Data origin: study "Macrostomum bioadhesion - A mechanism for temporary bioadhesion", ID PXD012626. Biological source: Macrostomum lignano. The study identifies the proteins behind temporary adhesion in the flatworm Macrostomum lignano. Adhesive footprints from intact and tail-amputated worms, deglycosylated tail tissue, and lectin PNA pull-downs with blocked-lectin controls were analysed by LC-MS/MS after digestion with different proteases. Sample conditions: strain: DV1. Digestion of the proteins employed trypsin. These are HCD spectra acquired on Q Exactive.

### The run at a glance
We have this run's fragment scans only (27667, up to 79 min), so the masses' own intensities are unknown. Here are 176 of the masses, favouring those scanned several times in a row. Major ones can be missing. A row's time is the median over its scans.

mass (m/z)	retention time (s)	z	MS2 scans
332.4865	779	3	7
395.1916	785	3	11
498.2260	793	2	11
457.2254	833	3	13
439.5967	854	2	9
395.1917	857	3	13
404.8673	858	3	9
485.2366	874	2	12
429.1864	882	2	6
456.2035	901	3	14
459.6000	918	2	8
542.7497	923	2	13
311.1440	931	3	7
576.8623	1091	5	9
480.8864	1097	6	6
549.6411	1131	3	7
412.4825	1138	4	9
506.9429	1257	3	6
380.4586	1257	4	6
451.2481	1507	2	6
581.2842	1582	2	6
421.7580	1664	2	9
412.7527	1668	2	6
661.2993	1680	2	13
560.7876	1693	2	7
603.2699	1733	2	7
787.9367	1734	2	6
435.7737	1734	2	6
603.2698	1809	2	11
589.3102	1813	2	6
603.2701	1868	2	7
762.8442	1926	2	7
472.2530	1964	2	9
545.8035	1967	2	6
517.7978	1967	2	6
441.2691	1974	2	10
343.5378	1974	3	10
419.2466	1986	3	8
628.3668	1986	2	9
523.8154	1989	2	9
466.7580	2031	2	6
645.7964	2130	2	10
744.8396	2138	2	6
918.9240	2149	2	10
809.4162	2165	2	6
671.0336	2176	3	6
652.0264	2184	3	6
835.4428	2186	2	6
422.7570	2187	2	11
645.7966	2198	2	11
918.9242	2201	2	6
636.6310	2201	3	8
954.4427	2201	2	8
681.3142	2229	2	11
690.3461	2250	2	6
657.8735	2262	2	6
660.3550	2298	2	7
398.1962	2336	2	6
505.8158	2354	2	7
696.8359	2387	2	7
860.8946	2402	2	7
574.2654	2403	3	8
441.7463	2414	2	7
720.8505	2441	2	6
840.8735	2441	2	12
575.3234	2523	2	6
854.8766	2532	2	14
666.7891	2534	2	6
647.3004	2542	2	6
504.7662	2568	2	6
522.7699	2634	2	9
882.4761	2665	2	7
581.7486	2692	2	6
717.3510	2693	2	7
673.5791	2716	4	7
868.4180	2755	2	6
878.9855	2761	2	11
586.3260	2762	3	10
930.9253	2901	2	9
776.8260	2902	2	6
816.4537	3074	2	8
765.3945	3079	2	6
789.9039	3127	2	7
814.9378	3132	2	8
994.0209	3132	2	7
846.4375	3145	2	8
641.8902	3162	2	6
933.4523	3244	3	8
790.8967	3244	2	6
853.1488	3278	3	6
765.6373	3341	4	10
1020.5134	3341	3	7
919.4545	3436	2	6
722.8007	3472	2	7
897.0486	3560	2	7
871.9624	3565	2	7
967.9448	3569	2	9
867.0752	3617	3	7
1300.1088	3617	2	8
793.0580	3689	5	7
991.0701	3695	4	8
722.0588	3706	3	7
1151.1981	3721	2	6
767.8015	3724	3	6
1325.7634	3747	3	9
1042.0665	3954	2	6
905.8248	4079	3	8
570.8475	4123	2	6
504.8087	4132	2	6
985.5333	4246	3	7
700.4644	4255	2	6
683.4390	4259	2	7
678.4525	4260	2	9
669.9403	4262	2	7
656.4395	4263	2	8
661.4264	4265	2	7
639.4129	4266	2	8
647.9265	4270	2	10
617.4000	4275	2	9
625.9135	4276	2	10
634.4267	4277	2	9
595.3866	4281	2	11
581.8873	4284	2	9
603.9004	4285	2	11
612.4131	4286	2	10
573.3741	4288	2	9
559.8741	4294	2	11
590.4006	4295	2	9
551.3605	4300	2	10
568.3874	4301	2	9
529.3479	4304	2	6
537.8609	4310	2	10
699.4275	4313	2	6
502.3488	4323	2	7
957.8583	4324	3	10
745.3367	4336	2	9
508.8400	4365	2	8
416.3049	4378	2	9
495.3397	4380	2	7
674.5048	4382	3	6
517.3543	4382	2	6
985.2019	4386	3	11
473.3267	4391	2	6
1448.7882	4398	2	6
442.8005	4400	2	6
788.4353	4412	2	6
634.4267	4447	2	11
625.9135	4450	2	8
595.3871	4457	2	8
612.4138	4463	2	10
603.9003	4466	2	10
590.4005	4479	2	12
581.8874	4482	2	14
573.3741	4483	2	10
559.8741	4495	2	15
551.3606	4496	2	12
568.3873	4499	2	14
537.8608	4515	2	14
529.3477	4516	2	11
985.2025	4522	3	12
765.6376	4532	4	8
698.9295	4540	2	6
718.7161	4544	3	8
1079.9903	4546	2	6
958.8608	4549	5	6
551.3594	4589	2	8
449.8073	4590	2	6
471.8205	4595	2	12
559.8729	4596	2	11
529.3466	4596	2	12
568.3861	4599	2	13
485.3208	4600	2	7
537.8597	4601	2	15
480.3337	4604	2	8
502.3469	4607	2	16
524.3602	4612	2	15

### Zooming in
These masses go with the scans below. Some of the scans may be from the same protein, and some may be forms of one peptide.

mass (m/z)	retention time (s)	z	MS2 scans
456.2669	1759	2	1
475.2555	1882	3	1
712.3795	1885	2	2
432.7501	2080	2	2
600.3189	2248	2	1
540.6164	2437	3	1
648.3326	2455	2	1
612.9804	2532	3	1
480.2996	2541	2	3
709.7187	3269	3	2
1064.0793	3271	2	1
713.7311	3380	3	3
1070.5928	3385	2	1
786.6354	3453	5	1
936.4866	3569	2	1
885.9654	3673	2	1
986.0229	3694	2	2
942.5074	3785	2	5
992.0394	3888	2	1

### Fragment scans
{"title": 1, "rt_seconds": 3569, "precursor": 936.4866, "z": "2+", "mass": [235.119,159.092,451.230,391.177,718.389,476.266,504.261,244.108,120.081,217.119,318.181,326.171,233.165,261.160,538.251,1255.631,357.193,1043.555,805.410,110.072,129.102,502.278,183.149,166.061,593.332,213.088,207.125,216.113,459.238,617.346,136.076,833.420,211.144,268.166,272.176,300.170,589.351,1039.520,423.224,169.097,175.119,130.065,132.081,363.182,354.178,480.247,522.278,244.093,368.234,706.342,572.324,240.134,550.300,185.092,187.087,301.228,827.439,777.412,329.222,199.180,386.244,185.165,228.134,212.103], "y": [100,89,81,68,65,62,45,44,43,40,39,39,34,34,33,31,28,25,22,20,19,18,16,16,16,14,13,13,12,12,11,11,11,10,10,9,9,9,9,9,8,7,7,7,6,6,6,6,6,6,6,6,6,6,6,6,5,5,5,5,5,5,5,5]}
Candidate sequences:
  IFGWLPDPIDPAVPHPT - 0.99
Source protein: a variant or close relative of Ion_trans_2 domain-containing protein (A0A1I8HUX9)
Peaks accounted for:
y2+ +PT	217.119
y3+ +H	354.178
y4+ +P	451.230
y5+ +V	550.300
y7+ +PA	718.389
y8+ +D	833.420
y10+ +PI	1043.555
y10++	522.278
y12+ +PD	1255.631
b2+ +IF	261.160
b3+ +G	318.181
b4+ +W	504.261
b5+ +L	617.346
b3-H2O+	300.170
a2+	233.165
a4+	476.266
a5+	589.351
int. PA	169.097
int. LP-CO	183.149
int. PD-CO	185.092
int. PH-CO	207.125
int. LP	211.144
int. PD	213.088
int. GW-CO	216.113
int. PH	235.119
int. GW	244.108
int. PAV	268.166
int. LPD	326.171
int. GWL	357.193
int. FGW	391.177
int. LPDP	423.224
int. PAVPH	502.278
int. PDPID	538.251
int. PIDPAV	593.332
H immonium	110.072
F immonium	120.081
W immonium	159.092

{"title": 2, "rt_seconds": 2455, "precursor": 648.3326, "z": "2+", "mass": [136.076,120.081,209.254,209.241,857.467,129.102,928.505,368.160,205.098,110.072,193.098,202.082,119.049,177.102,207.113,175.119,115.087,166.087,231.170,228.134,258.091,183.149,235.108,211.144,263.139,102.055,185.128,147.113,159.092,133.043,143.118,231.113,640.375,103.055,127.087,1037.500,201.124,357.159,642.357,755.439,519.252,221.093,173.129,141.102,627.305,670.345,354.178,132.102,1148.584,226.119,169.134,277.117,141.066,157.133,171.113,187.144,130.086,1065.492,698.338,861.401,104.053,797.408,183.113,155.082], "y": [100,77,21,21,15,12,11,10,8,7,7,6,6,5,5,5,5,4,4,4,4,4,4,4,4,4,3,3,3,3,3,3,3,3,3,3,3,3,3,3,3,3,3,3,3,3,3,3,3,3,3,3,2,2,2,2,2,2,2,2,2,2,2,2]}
Candidate sequences:
  FGYAGGRPC[Carbamidomethyl]VVL - 0.98
Source protein: Ion_trans_2 domain-containing protein (A0A1I8HUX9)
Peaks accounted for:
y1+ +L	132.102
y2+ +V	231.170
y8+	857.467
y9+ +A	928.505
y11+ +GY	1148.584
b2+ +FG	205.098
b3+ +Y	368.160
b10+	1065.492
a2+	177.102
a10+	1037.500
int. GY-CO	193.098
int. YA-CO	207.113
int. GY	221.093
int. YA	235.108
int. PC[Carbamidomethyl]	258.091
int. PC[Carbamidomethyl]V	357.159
F immonium	120.081
C(cam) immonium	133.043
Y immonium	136.076

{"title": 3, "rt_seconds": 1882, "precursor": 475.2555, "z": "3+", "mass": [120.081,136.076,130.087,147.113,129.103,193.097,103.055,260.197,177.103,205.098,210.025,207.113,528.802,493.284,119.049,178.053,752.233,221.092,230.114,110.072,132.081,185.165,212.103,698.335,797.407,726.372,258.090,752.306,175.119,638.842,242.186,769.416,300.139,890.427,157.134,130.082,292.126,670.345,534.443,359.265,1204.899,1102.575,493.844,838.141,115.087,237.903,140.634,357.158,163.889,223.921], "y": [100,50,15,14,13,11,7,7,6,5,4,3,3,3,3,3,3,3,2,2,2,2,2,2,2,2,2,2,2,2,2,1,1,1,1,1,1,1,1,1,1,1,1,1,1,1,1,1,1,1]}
Against scan 2, this peptide measures about 128.09 Da heavier. Recurring here: that scan's b2+. Shifted by that mass: that scan's y1+ to 260.197 (y2+ here), y2+ to 359.265 (y3+ here).
Candidate sequences:
  FGYAGGRPC[Carbamidomethyl]VVLK - 0.99
Source protein: Ion_trans_2 domain-containing protein (A0A1I8HUX9)
Peaks accounted for:
y1+ +K	147.113
y2+ +L	260.197
y3+ +V	359.265
y9++	493.284
y10++ +A	528.802
y12++ +GY	638.842
b2+ +FG	205.098
y1-H2O+	129.103
y1-NH3+	130.087
y2-H2O+	242.186
a2+	177.103
int. GY-CO	193.097
int. GY	221.092
int. PC[Carbamidomethyl]	258.090
int. PC[Carbamidomethyl]V	357.158
F immonium	120.081
Y immonium	136.076

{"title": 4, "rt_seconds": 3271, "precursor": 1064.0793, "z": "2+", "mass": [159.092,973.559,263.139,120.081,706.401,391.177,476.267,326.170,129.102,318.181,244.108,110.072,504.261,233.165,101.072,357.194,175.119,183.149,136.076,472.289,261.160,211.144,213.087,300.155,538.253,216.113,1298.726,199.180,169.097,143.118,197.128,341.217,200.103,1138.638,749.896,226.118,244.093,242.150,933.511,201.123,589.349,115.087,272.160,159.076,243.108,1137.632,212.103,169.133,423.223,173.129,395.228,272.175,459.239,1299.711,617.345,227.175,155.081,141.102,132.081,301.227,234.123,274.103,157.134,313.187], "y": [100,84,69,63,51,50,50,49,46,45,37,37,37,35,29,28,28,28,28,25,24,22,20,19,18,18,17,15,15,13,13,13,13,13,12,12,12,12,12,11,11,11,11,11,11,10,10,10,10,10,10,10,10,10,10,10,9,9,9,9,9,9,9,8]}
Against scan 1, this peptide measures about 255.19 Da heavier. Shared peaks include that scan's b2+, b3+, b4+ and b5+. Shifted by that mass: scan 1's y4+ to 706.401 (y6+ here), y7+ to 973.559 (y9+ here), y10+ to 1298.726 (y12+ here).
Candidate sequences:
  IFGWLPDPIDPAVPHPTVR - 0.90
Source protein: a variant or close relative of Ion_trans_2 domain-containing protein (A0A1I8HUX9)
Peaks accounted for:
y1+ +R	175.119
y4+ +PTV	472.289
y6+ +PH	706.401
y9+ +PAV	973.559
y12+ +PID	1298.726
b2+ +IF	261.160
b3+ +G	318.181
b4+ +W	504.261
b5+ +L	617.345
a2+	233.165
a4+	476.267
a5+	589.349
int. LPD	326.170
int. GWL	357.194
int. FGW	391.177
int. LPDP	423.223
int. PDPID	538.253
H immonium	110.072
F immonium	120.081
W immonium	159.092

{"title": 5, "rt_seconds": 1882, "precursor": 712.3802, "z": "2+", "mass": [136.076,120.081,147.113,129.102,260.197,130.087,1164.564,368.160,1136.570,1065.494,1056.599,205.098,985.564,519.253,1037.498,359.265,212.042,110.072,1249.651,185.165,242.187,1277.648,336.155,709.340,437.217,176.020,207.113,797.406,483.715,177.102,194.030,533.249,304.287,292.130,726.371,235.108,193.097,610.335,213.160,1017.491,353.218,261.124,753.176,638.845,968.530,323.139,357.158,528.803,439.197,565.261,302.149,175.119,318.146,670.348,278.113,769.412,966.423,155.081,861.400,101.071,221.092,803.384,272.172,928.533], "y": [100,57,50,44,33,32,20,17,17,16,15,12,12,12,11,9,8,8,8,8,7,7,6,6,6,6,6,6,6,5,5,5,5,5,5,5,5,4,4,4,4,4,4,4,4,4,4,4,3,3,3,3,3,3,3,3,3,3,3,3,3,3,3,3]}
Same neutral mass as scan 3, at another charge and at about the same time. Recurring here: that scan's b2+, y1+, y2+, y3+, y10++ and y12++.
Candidate sequences:
  FGYAGGRPC[Carbamidomethyl]VVLK - 0.99
Source protein: Ion_trans_2 domain-containing protein (A0A1I8HUX9)
Peaks accounted for:
y1+ +K	147.113
y2+ +L	260.197
y3+ +V	359.265
y8+	928.533
y9+ +G	985.564
y10+ +A	1056.599
y10++	528.803
y11++ +Y	610.335
y12++ +G	638.845
b2+ +FG	205.098
b3+ +Y	368.160
b4+ +A	439.197
b7+ +GGR	709.340
b9+ +PC[Carbamidomethyl]	966.423
b9++	483.715
b10+ +V	1065.494
b10++	533.249
b11+ +V	1164.564
b12+ +L	1277.648
y1-H2O+	129.102
y1-NH3+	130.087
y2-H2O+	242.187
y9-NH3+	968.530
a2+	177.102
a10+	1037.498
a11+	1136.570
a12+	1249.651
int. VL-CO	185.165
int. GY-CO	193.097
int. YA-CO	207.113
int. VL	213.160
int. GY	221.092
int. YA	235.108
int. GYA	292.130
int. PC[Carbamidomethyl]V	357.158
F immonium	120.081
Y immonium	136.076

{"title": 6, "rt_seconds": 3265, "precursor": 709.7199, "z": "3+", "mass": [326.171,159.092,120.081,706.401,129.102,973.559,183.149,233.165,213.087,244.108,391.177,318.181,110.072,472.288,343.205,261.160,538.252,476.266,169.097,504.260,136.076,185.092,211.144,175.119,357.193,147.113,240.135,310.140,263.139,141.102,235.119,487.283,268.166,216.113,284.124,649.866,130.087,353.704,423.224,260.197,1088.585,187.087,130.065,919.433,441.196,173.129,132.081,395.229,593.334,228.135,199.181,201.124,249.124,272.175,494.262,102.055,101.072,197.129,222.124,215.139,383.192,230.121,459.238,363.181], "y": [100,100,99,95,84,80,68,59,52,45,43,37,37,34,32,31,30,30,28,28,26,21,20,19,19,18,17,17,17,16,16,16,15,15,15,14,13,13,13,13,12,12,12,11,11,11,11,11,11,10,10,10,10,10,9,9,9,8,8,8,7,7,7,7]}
The same neutral mass as scan 4, at another charge and at about the same time. The peaks in common include that scan's b2+, b3+, b4+, y1+, y4+, y6+ and y9+.
Candidate sequences:
  IFGWLPDPIDPAVPHPTVR - 0.99
Source protein: a variant or close relative of Ion_trans_2 domain-containing protein (A0A1I8HUX9)
Peaks accounted for:
y1+ +R	175.119
y4+ +PTV	472.288
y6+ +PH	706.401
y6++	353.704
y9+ +PAV	973.559
y9++	487.283
y10+ +D	1088.585
y12++ +PI	649.866
b2+ +IF	261.160
b3+ +G	318.181
b4+ +W	504.260
y4-NH3++	228.135
a2+	233.165
a4+	476.266
int. PA-CO	141.102
int. PA	169.097
int. TV-CO	173.129
int. LP-CO	183.149
int. PD-CO	185.092
int. VP	197.129
int. TV	201.124
int. LP	211.144
int. PD	213.087
int. GW-CO	216.113
int. PH	235.119
int. GW	244.108
int. PAV	268.166
int. DPA	284.124
int. PDP	310.140
int. LPD	326.171
int. GWL	357.193
int. DPAV	383.192
int. FGW	391.177
int. LPDP	423.224
int. DPID	441.196
int. PIDPA	494.262
int. PDPID	538.252
int. PIDPAV	593.334
H immonium	110.072
F immonium	120.081
W immonium	159.092

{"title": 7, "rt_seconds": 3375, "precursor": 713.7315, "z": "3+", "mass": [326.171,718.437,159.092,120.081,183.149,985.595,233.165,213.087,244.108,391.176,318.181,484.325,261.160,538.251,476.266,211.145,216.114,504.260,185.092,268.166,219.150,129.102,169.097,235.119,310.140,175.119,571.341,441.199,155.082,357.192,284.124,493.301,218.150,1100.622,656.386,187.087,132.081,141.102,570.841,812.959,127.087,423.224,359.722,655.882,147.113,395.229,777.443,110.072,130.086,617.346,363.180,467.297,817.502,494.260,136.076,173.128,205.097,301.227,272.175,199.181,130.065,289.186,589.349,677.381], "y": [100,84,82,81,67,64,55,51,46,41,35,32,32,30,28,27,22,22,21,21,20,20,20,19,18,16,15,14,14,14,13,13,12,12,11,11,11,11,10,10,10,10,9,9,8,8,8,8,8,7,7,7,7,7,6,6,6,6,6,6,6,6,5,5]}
Candidate sequences:
  IFGWLPDPIDPAVPHPIVR - 0.99
Source protein: Ion_trans_2 domain-containing protein (A0A1I8HUX9)
Peaks accounted for:
y1+ +R	175.119
y4+ +PIV	484.325
y6+ +PH	718.437
y6++	359.722
y7+ +V	817.502
y9+ +PA	985.595
y9++	493.301
y10+ +D	1100.622
y12++ +PI	655.882
b2+ +IF	261.160
b3+ +G	318.181
b4+ +W	504.260
b5+ +L	617.346
y4-NH3+	467.297
a2+	233.165
a4+	476.266
a5+	589.349
int. PA-CO	141.102
int. PA	169.097
int. LP-CO	183.149
int. PD-CO	185.092
int. FG	205.097
int. LP	211.145
int. PD	213.087
int. GW-CO	216.114
int. PH	235.119
int. GW	244.108
int. PAV	268.166
int. DPA	284.124
int. PDP	310.140
int. LPD	326.171
int. GWL	357.192
int. FGW	391.176
int. LPDP	423.224
int. DPID	441.199
int. PIDPA	494.260
int. PDPID	538.251
H immonium	110.072
F immonium	120.081
W immonium	159.092
y12++ isotope	656.386

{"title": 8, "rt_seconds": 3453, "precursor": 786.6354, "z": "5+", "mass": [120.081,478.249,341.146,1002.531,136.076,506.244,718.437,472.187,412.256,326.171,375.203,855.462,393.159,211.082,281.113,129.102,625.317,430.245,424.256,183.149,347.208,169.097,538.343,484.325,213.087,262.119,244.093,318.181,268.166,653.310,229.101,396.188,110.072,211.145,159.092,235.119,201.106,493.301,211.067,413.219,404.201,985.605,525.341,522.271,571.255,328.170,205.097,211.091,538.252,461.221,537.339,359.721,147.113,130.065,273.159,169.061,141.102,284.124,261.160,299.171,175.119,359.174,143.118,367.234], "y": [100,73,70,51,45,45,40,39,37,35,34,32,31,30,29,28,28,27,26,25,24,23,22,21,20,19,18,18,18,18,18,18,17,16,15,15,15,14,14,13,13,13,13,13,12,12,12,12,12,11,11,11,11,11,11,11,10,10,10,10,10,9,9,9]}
Candidate sequences:
  FGYAGGRPC[Carbamidomethyl]VVLKLNRIFGWLPDPIDPAVPHPIVR selected as M+2 - 0.60
Source protein: Ion_trans_2 domain-containing protein (A0A1I8HUX9), if the peptide is right
Peaks accounted for:
y1+ +R	175.119
y4+ +PIV	484.325
y6+ +PH	718.437
y6++	359.721
y9++ +PAV	493.301
b2+ +FG	205.097
int. PAV	268.166
int. DPA	284.124
int. IFG	318.181
int. LPD	326.171
int. C[Carbamidomethyl]VV	359.174
int. PDPID	538.252
H immonium	110.072
F immonium	120.081
Y immonium	136.076
W immonium	159.092

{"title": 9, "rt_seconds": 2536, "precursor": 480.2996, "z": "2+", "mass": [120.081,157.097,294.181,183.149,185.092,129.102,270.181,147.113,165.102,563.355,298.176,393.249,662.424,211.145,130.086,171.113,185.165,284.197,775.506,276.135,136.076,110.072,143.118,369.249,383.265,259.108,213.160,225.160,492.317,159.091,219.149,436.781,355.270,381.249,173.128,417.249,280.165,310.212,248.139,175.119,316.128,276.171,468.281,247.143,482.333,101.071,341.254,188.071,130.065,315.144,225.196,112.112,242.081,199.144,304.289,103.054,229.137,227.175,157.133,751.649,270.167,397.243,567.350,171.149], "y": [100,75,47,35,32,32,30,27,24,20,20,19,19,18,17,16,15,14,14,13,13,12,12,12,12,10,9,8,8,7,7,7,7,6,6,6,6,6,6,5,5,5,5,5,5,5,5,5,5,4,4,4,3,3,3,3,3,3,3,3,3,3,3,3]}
Candidate sequences:
  SPLVAVVFK - 0.99
Source protein: Ion_trans_2 domain-containing protein (A0A1I8HUX9)
Peaks accounted for:
y1+ +K	147.113
y2+ +F	294.181
y3+ +V	393.249
y4+ +V	492.317
y5+ +A	563.355
y6+ +V	662.424
y7+ +L	775.506
y8++ +P	436.781
b2+ +SP	185.092
b3+ +L	298.176
b4+ +V	397.243
b5+ +A	468.281
b6+ +V	567.350
y1-H2O+	129.102
y1-NH3+	130.086
y2-H2O+	276.171
b3-H2O+	280.165
a2+	157.097
a3+	270.181
a4+	369.249
int. VA-CO	143.118
int. VA	171.113
int. VV-CO	171.149
int. PL-CO	183.149
int. LV-CO	185.165
int. VV	199.144
int. PL	211.145
int. LV	213.160
int. VF-CO	219.149
int. VF	247.143
int. LVA	284.197
int. PLV	310.212
int. PLVA	381.249
int. LVAV	383.265
int. AVVF	417.249
F immonium	120.081

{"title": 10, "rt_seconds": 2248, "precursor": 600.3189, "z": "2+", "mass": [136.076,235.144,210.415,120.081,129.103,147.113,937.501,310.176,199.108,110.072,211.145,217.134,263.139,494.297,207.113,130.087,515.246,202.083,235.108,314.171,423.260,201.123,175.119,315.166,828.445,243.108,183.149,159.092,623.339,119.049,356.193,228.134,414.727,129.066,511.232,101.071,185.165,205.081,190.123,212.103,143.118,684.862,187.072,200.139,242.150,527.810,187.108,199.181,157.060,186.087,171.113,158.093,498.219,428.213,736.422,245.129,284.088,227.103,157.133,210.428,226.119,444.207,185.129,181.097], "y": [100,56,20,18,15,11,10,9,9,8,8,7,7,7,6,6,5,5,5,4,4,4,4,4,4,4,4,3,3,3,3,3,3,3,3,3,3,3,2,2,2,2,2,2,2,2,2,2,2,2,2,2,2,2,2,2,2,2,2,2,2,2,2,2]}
Candidate sequences:
  YVSNLEALYK - 0.99
Source protein: Ion_trans_2 domain-containing protein (A0A1I8HUX9)
Peaks accounted for:
y1+ +K	147.113
y2+ +Y	310.176
y3+ +L	423.260
y4+ +A	494.297
y5+ +E	623.339
y6+ +L	736.422
y8+ +SN	937.501
b2+ +YV	263.139
y1-H2O+	129.103
y1-NH3+	130.087
b2-H2O+	245.129
a2+	235.144
int. AL-CO	157.133
int. AL	185.129
int. VS	187.108
int. NL-CO	200.139
int. SN	202.083
int. NL	228.134
int. LEA	314.171
int. SNL	315.166
int. NLEA	428.213
int. SNLE	444.207
Y immonium	136.076

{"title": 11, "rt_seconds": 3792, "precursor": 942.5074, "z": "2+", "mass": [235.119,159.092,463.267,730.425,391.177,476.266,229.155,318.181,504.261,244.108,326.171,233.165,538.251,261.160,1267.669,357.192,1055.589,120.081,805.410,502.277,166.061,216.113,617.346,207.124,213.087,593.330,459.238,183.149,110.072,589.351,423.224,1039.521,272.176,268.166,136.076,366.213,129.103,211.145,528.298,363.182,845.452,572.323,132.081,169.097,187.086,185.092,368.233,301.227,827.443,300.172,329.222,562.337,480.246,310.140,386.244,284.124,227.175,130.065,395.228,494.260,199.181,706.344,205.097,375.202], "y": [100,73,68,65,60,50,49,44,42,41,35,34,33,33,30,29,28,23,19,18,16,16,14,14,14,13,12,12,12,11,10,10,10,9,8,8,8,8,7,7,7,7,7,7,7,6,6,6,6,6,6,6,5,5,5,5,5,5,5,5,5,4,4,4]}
Against scan 7, the neutral mass is about 255.17 Da lighter. Shared peaks include scan 7's b2+, b3+, b4+ and b5+. Moved by the same mass: scan 7's y4+ to 229.155 (y2+ here), y6+ to 463.267 (y4+ here), y7+ to 562.337 (y5+ here), y9+ to 730.425 (y7+ here), y10+ to 845.452 (y8+ here).
Candidate sequences:
  IFGWLPDPIDPAVPHPI - 0.99
Source protein: Ion_trans_2 domain-containing protein (A0A1I8HUX9)
Peaks accounted for:
y2+ +PI	229.155
y3+ +H	366.213
y4+ +P	463.267
y5+ +V	562.337
y7+ +PA	730.425
y8+ +D	845.452
y10+ +PI	1055.589
y10++	528.298
y12+ +PD	1267.669
b2+ +IF	261.160
b3+ +G	318.181
b4+ +W	504.261
b5+ +L	617.346
y2-H2O+	211.145
y8-H2O+	827.443
b3-H2O+	300.172
a2+	233.165
a4+	476.266
a5+	589.351
int. PA	169.097
int. PD-CO	185.092
int. FG	205.097
int. PH-CO	207.124
int. PD	213.087
int. GW-CO	216.113
int. PH	235.119
int. GW	244.108
int. PAV	268.166
int. DPA	284.124
int. PDP	310.140
int. LPD	326.171
int. GWL	357.192
int. FGW	391.177
int. LPDP	423.224
int. PIDPA	494.260
int. PAVPH	502.277
int. PDPID	538.251
int. PIDPAV	593.330
H immonium	110.072
F immonium	120.081
W immonium	159.092

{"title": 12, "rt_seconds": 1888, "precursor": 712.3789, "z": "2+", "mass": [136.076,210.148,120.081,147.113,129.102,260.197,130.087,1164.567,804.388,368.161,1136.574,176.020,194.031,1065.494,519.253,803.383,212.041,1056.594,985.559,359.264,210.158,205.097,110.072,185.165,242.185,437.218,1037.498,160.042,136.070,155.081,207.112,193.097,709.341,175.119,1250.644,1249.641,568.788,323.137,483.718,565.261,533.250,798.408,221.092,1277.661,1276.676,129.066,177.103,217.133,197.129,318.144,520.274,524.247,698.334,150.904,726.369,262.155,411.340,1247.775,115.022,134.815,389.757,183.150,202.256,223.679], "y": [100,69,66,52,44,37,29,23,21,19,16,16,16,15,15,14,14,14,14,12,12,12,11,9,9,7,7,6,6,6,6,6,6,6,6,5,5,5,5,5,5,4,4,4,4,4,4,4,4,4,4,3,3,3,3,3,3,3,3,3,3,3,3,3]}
Same neutral mass as scan 3, at another charge and at about the same time. The peaks in common include scan 3's b2+, y1+, y2+ and y3+.
Candidate sequences:
  FGYAGGRPC[Carbamidomethyl]VVLK - 0.99
Source protein: Ion_trans_2 domain-containing protein (A0A1I8HUX9)
Peaks accounted for:
y1+ +K	147.113
y2+ +L	260.197
y3+ +V	359.264
y9+	985.559
y10+ +A	1056.594
y12+ +GY	1276.676
b2+ +FG	205.097
b3+ +Y	368.161
b7+	709.341
b9++ +PC[Carbamidomethyl]	483.718
b10+ +V	1065.494
b10++	533.250
b11+ +V	1164.567
b12+ +L	1277.661
y1-H2O+	129.102
y1-NH3+	130.087
y2-H2O+	242.185
b10-H2O++	524.247
a2+	177.103
a10+	1037.498
a11+	1136.574
int. AG	129.066
int. GY-CO	193.097
int. GY	221.092
F immonium	120.081
Y immonium	136.076

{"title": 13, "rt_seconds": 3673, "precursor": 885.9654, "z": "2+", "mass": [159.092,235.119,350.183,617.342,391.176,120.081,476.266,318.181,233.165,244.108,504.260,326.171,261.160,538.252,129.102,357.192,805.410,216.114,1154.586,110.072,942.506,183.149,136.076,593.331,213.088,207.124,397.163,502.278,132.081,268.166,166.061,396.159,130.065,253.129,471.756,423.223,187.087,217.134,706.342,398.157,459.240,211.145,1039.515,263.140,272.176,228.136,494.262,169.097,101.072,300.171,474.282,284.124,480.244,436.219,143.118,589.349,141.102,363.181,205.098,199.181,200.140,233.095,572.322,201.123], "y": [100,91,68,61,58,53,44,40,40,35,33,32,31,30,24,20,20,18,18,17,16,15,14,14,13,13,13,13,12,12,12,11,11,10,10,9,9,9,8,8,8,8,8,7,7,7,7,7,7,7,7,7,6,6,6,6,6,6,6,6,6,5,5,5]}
Against scan 1, this peptide measures about 101.04 Da lighter. Recurring here: scan 1's b2+, b3+, b4+ and b5+. Shifted by that mass, divided by the ion's charge: that scan's y3+ to 253.129 (y2+ here), y4+ to 350.183 (y3+ here), y10+ to 942.506 (y9+ here), y10++ to 471.756 (y9++ here).
Candidate sequences:
  IFGWLPDPIDPAVPHP - 0.99
Source protein: Ion_trans_2 domain-containing protein (A0A1I8HUX9)
Peaks accounted for:
y2+ +HP	253.129
y3+ +P	350.183
y9+	942.506
y9++	471.756
b2+ +IF	261.160
b3+ +G	318.181
b4+ +W	504.260
b5+ +L	617.342
b10+	1154.586
y2-H2O+	235.119
y10-H2O+	1039.515
b3-H2O+	300.171
a2+	233.165
a4+	476.266
a5+	589.349
int. PA-CO	141.102
int. PA	169.097
int. LP-CO	183.149
int. FG	205.098
int. LP	211.145
int. PD	213.088
int. GW-CO	216.114
int. GW	244.108
int. PAV	268.166
int. DPA	284.124
int. LPD	326.171
int. GWL	357.192
int. FGW	391.176
int. LPDP	423.223
int. PIDPA	494.262
int. PAVPH	502.278
int. PDPID	538.252
int. PIDPAV	593.331
H immonium	110.072
F immonium	120.081
W immonium	159.092

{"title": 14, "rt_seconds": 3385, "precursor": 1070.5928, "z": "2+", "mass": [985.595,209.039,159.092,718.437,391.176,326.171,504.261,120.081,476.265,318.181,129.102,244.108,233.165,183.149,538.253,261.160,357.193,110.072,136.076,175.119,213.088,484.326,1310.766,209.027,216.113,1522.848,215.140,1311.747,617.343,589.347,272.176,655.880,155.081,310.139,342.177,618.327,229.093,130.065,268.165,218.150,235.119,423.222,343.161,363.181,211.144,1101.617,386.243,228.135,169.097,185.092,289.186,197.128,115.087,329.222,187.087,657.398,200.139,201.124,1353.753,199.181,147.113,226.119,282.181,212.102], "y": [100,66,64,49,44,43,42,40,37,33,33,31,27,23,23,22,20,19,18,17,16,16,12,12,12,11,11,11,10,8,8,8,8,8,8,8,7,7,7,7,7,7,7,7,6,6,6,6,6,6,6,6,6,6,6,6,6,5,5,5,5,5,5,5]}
Candidate sequences:
  IFGWLPDPIDPAVPHPIVR selected as M+1 - 0.99
Source protein: Ion_trans_2 domain-containing protein (A0A1I8HUX9)
Peaks accounted for:
y1+ +R	175.119
y4+ +PIV	484.326
y6+ +PH	718.437
y9+ +PAV	985.595
y12+ +PID	1310.766
y12++	655.880
y14+ +PD	1522.848
b2+ +IF	261.160
b3+ +G	318.181
b4+ +W	504.261
b5+ +L	617.343
a2+	233.165
a4+	476.265
a5+	589.347
int. PA	169.097
int. LP-CO	183.149
int. PD-CO	185.092
int. VP	197.128
int. LP	211.144
int. PD	213.088
int. GW-CO	216.113
int. PH	235.119
int. GW	244.108
int. PAV	268.165
int. PDP	310.139
int. LPD	326.171
int. GWL	357.193
int. FGW	391.176
int. LPDP	423.222
int. PDPID	538.253
H immonium	110.072
F immonium	120.081
W immonium	159.092

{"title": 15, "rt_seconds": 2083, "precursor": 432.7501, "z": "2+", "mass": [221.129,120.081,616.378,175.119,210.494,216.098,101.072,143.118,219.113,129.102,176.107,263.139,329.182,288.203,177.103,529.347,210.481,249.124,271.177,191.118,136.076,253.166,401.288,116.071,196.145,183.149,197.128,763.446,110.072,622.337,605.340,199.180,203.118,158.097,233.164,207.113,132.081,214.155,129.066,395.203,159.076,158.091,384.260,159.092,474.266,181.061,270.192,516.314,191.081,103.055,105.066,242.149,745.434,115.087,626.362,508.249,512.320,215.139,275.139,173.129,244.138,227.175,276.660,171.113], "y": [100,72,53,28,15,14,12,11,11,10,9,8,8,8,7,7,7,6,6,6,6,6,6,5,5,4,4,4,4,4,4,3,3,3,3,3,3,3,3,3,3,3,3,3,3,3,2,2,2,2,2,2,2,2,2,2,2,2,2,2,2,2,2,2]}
Candidate sequences:
  TFSQLLR - 0.75
  FTSQLLR - 0.25
The fragments do not clearly separate these candidates.
Source protein: G-protein alpha subunit (A0A1I8G526), if the peptide is right
Peaks accounted for (best match):
y1+ +R	175.119
y2+ +L	288.203
y3+ +L	401.288
y4+ +Q	529.347
y5+ +S	616.378
y6+ +F	763.446
b2+ +TF	249.124
y1-NH3+	158.091
y2-H2O+	270.192
y2-NH3+	271.177
y3-NH3+	384.260
y4-NH3+	512.320
y6-H2O+	745.434
a2+	221.129
int. LL-CO	199.180
int. QL-CO	214.155
int. SQ	216.098
int. LL	227.175
int. QL	242.149
int. SQL	329.182
Q immonium	101.072
F immonium	120.081

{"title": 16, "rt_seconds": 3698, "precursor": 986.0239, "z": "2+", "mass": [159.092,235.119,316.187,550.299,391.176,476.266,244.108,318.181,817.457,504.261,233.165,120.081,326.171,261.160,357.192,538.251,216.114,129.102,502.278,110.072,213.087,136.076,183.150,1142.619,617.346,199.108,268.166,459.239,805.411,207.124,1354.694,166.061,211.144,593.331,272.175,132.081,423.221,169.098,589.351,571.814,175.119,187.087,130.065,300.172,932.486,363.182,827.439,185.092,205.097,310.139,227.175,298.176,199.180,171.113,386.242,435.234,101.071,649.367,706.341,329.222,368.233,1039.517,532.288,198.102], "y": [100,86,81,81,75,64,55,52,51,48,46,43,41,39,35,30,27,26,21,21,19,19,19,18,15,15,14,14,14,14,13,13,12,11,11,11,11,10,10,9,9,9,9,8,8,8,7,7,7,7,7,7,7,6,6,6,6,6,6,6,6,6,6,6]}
Against scan 1, this peptide measures about 99.07 Da heavier. Recurring here: that scan's b2+, b3+, b4+ and b5+. Shifted by that mass: that scan's y2+ to 316.187 (y3+ here), y4+ to 550.299 (y5+ here), y5+ to 649.367 (y6+ here), y7+ to 817.457 (y8+ here), y8+ to 932.486 (y9+ here).
Candidate sequences:
  IFGWLPDPIDPAVPHPTV - 0.99
Source protein: a variant or close relative of Ion_trans_2 domain-containing protein (A0A1I8HUX9)
Peaks accounted for:
y3+ +PTV	316.187
y5+ +PH	550.299
y6+ +V	649.367
y8+ +PA	817.457
y9+ +D	932.486
y11+ +PI	1142.619
y11++	571.814
y13+ +PD	1354.694
y15++ +WL	827.439
b2+ +IF	261.160
b3+ +G	318.181
b4+ +W	504.261
b5+ +L	617.346
y3-H2O+	298.176
y4-H2O+	435.234
y5-H2O+	532.288
b3-H2O+	300.172
a2+	233.165
a4+	476.266
a5+	589.351
int. PA	169.098
int. AV	171.113
int. LP-CO	183.150
int. PD-CO	185.092
int. PT	199.108
int. FG	205.097
int. PH-CO	207.124
int. LP	211.144
int. PD	213.087
int. GW-CO	216.114
int. PH	235.119
int. GW	244.108
int. PAV	268.166
int. PDP	310.139
int. LPD	326.171
int. GWL	357.192
int. FGW	391.176
int. LPDP	423.221
int. PAVPH	502.278
int. PDPID	538.251
int. PIDPAV	593.331
H immonium	110.072
F immonium	120.081
W immonium	159.092

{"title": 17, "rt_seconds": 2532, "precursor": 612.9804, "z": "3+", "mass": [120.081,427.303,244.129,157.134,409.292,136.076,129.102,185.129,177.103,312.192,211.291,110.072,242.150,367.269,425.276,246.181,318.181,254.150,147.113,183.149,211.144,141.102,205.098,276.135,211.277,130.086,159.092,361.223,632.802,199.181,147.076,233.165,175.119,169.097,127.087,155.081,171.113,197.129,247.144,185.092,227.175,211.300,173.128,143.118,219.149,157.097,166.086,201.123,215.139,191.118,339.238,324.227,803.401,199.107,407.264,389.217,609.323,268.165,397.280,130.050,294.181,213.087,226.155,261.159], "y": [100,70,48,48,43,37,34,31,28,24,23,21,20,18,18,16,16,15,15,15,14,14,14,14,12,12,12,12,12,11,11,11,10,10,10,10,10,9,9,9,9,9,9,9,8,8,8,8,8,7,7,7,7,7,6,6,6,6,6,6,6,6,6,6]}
Candidate sequences:
  LAGFLAPSNYGHSFEVK - 0.99
Source protein: THAP-type domain-containing protein (A0A1I8HQ52)
Peaks accounted for:
y1+ +K	147.113
y2+ +V	246.181
y5+ +SFE	609.323
y7+ +GH	803.401
y11++	632.802
b2+ +LA	185.129
b3+ +G	242.150
b4+ +F	389.217
y1-H2O+	129.102
y1-NH3+	130.086
a2+	157.134
a4+	361.223
int. AGF	276.135
int. GFL	318.181
H immonium	110.072
F immonium	120.081
Y immonium	136.076

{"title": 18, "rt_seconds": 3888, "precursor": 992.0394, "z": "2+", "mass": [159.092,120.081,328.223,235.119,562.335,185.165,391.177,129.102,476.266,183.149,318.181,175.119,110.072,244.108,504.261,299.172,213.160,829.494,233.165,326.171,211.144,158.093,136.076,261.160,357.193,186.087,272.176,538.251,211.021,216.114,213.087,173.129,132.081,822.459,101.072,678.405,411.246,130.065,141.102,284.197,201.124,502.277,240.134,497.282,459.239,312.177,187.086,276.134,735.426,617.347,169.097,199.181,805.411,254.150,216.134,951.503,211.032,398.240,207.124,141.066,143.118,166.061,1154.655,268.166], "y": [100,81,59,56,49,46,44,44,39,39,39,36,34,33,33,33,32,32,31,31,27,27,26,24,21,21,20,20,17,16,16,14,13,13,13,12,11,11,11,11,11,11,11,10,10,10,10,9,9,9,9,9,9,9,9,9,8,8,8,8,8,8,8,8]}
Against scan 11, this peptide measures about 99.06 Da heavier. The peaks in common include that scan's b2+, b3+, b4+ and b5+. Shifted by that mass: scan 11's y2+ to 328.223 (y3+ here), y4+ to 562.335 (y5+ here), y7+ to 829.494 (y8+ here), y10+ to 1154.655 (y11+ here).
Candidate sequences:
  IFGWLPDPIDPAVPHPIV - 0.85
Source protein: Ion_trans_2 domain-containing protein (A0A1I8HUX9)
Peaks accounted for:
y3+ +PIV	328.223
y5+ +PH	562.335
y8+ +PAV	829.494
y11+ +PID	1154.655
b2+ +IF	261.160
b3+ +G	318.181
b4+ +W	504.261
b5+ +L	617.347
y2-H2O+	213.160
a2+	233.165
a4+	476.266
int. PAV	268.166
int. LPD	326.171
int. GWL	357.193
int. FGW	391.177
int. PAVPH	502.277
int. PDPID	538.251
H immonium	110.072
F immonium	120.081
W immonium	159.092

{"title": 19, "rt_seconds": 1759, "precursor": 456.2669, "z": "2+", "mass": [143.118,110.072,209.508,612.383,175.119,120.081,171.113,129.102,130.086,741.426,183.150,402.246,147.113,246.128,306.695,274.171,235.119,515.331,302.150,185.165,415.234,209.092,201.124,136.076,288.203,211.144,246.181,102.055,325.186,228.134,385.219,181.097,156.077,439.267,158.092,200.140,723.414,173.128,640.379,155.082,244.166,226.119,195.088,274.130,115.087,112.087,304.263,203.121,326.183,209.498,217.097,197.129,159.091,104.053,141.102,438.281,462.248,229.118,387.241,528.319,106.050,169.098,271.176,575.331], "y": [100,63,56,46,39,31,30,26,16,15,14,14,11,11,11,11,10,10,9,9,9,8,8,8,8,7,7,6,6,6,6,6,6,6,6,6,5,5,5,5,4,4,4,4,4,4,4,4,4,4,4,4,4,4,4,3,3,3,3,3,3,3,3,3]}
Candidate sequences:
  AVEPINLR - 0.95
Source protein: Ion_trans_2 domain-containing protein (A0A1I8HUX9)
Peaks accounted for:
y1+ +R	175.119
y2+ +L	288.203
y3+ +N	402.246
y4+ +I	515.331
y5+ +P	612.383
y5++	306.695
y6+ +E	741.426
b2+ +AV	171.113
y1-NH3+	158.092
y2-NH3+	271.176
y3-NH3+	385.219
y6-H2O+	723.414
a2+	143.118
int. PIN	325.186
E immonium	102.055
R-NH3 immonium	112.087

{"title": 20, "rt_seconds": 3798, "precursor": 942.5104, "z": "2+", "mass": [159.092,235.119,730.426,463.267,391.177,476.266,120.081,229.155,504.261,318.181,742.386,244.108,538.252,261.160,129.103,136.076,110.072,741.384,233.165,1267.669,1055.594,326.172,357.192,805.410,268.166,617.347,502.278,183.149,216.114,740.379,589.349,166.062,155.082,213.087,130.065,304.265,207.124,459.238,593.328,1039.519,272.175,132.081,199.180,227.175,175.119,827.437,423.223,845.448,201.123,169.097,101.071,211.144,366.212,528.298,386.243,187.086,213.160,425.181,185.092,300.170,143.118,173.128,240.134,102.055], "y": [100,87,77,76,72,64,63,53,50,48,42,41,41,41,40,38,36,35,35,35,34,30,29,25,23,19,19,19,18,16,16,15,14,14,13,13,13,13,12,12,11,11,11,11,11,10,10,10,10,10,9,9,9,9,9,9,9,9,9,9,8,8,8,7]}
Same precursor as scan 11 and at about the same time. Shared peaks include scan 11's y2+, y3+, y4+, y7+, y8+, y10+, y10++ and y12+.
Candidate sequences:
  IFGWLPDPIDPAVPHPI - 0.99
Source protein: Ion_trans_2 domain-containing protein (A0A1I8HUX9)
Peaks accounted for:
y2+ +PI	229.155
y3+ +H	366.212
y4+ +P	463.267
y7+ +PAV	730.426
y8+ +D	845.448
y10+ +PI	1055.594
y10++	528.298
y12+ +PD	1267.669
b2+ +IF	261.160
b3+ +G	318.181
b4+ +W	504.261
b5+ +L	617.347
y2-H2O+	211.144
y8-H2O+	827.437
b3-H2O+	300.170
a2+	233.165
a4+	476.266
a5+	589.349
int. PA	169.097
int. PD-CO	185.092
int. PH-CO	207.124
int. PD	213.087
int. GW-CO	216.114
int. PH	235.119
int. GW	244.108
int. PAV	268.166
int. LPD	326.172
int. GWL	357.192
int. FGW	391.177
int. LPDP	423.223
int. PAVPH	502.278
int. PDPID	538.252
int. PIDPAV	593.328
H immonium	110.072
F immonium	120.081
W immonium	159.092

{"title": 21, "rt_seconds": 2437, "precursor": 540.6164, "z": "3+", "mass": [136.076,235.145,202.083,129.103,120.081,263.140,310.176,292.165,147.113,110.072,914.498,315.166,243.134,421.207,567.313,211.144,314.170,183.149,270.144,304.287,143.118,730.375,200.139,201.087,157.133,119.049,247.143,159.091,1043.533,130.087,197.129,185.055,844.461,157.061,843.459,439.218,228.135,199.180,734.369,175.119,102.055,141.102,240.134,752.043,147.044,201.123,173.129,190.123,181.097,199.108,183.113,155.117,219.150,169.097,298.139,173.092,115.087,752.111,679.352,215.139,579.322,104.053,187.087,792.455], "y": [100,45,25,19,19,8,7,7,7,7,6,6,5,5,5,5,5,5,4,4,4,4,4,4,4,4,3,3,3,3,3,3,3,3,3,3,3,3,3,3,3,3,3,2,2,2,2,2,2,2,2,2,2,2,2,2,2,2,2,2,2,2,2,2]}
Against scan 10, this peptide measures about 420.20 Da heavier. Recurring here: that scan's b2+, y1+ and y2+. Moved by the same mass: scan 10's y3+ to 843.459 (y6+ here), y4+ to 914.498 (y7+ here), y5+ to 1043.533 (y8+ here).
Candidate sequences:
  YVSNLEALYKEYK - 0.99
Source protein: Ion_trans_2 domain-containing protein (A0A1I8HUX9)
Peaks accounted for:
y1+ +K	147.113
y2+ +Y	310.176
y3+ +E	439.218
y4+ +K	567.313
y5+ +Y	730.375
y6+ +L	843.459
y7+ +A	914.498
y8+ +E	1043.533
y11++ +SNL	679.352
b2+ +YV	263.140
y1-H2O+	129.103
y1-NH3+	130.087
y2-H2O+	292.165
y3-H2O+	421.207
a2+	235.145
int. EA-CO	173.092
int. NL-CO	200.139
int. EA	201.087
int. SN	202.083
int. LE-CO	215.139
int. NL	228.135
int. LE	243.134
int. LEA	314.170
int. SNL	315.166
E immonium	102.055
Y immonium	136.076
y6+ isotope	844.461

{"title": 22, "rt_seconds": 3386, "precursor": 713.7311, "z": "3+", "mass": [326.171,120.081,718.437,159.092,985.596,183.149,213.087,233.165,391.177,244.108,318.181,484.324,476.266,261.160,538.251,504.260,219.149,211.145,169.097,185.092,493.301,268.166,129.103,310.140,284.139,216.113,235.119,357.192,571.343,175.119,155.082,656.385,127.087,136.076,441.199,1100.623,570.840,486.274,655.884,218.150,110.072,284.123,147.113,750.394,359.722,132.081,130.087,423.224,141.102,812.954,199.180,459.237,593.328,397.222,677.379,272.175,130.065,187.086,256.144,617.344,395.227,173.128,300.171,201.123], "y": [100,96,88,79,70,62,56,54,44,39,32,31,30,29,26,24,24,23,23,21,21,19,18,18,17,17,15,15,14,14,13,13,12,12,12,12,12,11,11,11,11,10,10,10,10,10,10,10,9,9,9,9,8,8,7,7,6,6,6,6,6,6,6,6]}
The same precursor as scan 7 and at about the same time. Shared peaks include that scan's y1+, y4+, y6+, y6++, y9+, y9++, y10+ and y12++.
Candidate sequences:
  IFGWLPDPIDPAVPHPIVR - 0.99
Source protein: Ion_trans_2 domain-containing protein (A0A1I8HUX9)
Peaks accounted for:
y1+ +R	175.119
y4+ +PIV	484.324
y6+ +PH	718.437
y6++	359.722
y9+ +PAV	985.596
y9++	493.301
y10+ +D	1100.623
y12++ +PI	655.884
b2+ +IF	261.160
b3+ +G	318.181
b4+ +W	504.260
b5+ +L	617.344
b3-H2O+	300.171
a2+	233.165
a4+	476.266
int. PA-CO	141.102
int. PA	169.097
int. LP-CO	183.149
int. PD-CO	185.092
int. LP	211.145
int. PD	213.087
int. GW-CO	216.113
int. PH	235.119
int. GW	244.108
int. PAV	268.166
int. DPA	284.123
int. PDP	310.140
int. LPD	326.171
int. GWL	357.192
int. FGW	391.177
int. WLP	397.222
int. LPDP	423.224
int. DPID	441.199
int. PDPID	538.251
int. PIDPAV	593.328
H immonium	110.072
F immonium	120.081
W immonium	159.092
y12++ isotope	656.385

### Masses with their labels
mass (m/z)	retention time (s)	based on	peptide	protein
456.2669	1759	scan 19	AVEPINLR	Ion_trans_2 domain-containing protein (A0A1I8HUX9)
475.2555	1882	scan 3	FGYAGGRPC[Carbamidomethyl]VVLK	Ion_trans_2 domain-containing protein (A0A1I8HUX9)
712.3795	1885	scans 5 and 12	FGYAGGRPC[Carbamidomethyl]VVLK	Ion_trans_2 domain-containing protein (A0A1I8HUX9)
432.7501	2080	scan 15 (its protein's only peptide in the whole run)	TFSQLLR (uncertain)	G-protein alpha subunit (A0A1I8G526), if the peptide is right (rests on one peptide)
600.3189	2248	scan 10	YVSNLEALYK	Ion_trans_2 domain-containing protein (A0A1I8HUX9)
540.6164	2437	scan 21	YVSNLEALYKEYK	Ion_trans_2 domain-containing protein (A0A1I8HUX9)
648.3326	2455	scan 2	FGYAGGRPC[Carbamidomethyl]VVL	Ion_trans_2 domain-containing protein (A0A1I8HUX9)
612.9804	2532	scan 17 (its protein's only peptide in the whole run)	LAGFLAPSNYGHSFEVK	THAP-type domain-containing protein (A0A1I8HQ52) (rests on one peptide)
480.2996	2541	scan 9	SPLVAVVFK	Ion_trans_2 domain-containing protein (A0A1I8HUX9)
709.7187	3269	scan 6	IFGWLPDPIDPAVPHPTVR	a variant or close relative of Ion_trans_2 domain-containing protein (A0A1I8HUX9)
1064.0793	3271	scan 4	IFGWLPDPIDPAVPHPTVR	a variant or close relative of Ion_trans_2 domain-containing protein (A0A1I8HUX9)
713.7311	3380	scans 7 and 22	IFGWLPDPIDPAVPHPIVR	Ion_trans_2 domain-containing protein (A0A1I8HUX9)
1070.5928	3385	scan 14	IFGWLPDPIDPAVPHPIVR selected as M+1	Ion_trans_2 domain-containing protein (A0A1I8HUX9)
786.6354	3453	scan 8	FGYAGGRPC[Carbamidomethyl]VVLKLNRIFGWLPDPIDPAVPHPIVR selected as M+2 (uncertain)	Ion_trans_2 domain-containing protein (A0A1I8HUX9), if the peptide is right
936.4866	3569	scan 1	IFGWLPDPIDPAVPHPT	a variant or close relative of Ion_trans_2 domain-containing protein (A0A1I8HUX9)
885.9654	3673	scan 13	IFGWLPDPIDPAVPHP	Ion_trans_2 domain-containing protein (A0A1I8HUX9)
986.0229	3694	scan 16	IFGWLPDPIDPAVPHPTV	a variant or close relative of Ion_trans_2 domain-containing protein (A0A1I8HUX9)
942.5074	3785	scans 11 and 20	IFGWLPDPIDPAVPHPI	Ion_trans_2 domain-containing protein (A0A1I8HUX9)
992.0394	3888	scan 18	IFGWLPDPIDPAVPHPIV	Ion_trans_2 domain-containing protein (A0A1I8HUX9)

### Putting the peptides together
- Scans 1, 2, 3, 4, 5, 6, 7, 9, 10, 11, 12, 13, 14, 16, 18, 19, 20, 21 and 22: 13 peptides of Ion_trans_2 domain-containing protein (A0A1I8HUX9) or of its close relatives. Scan 8 may belong here too.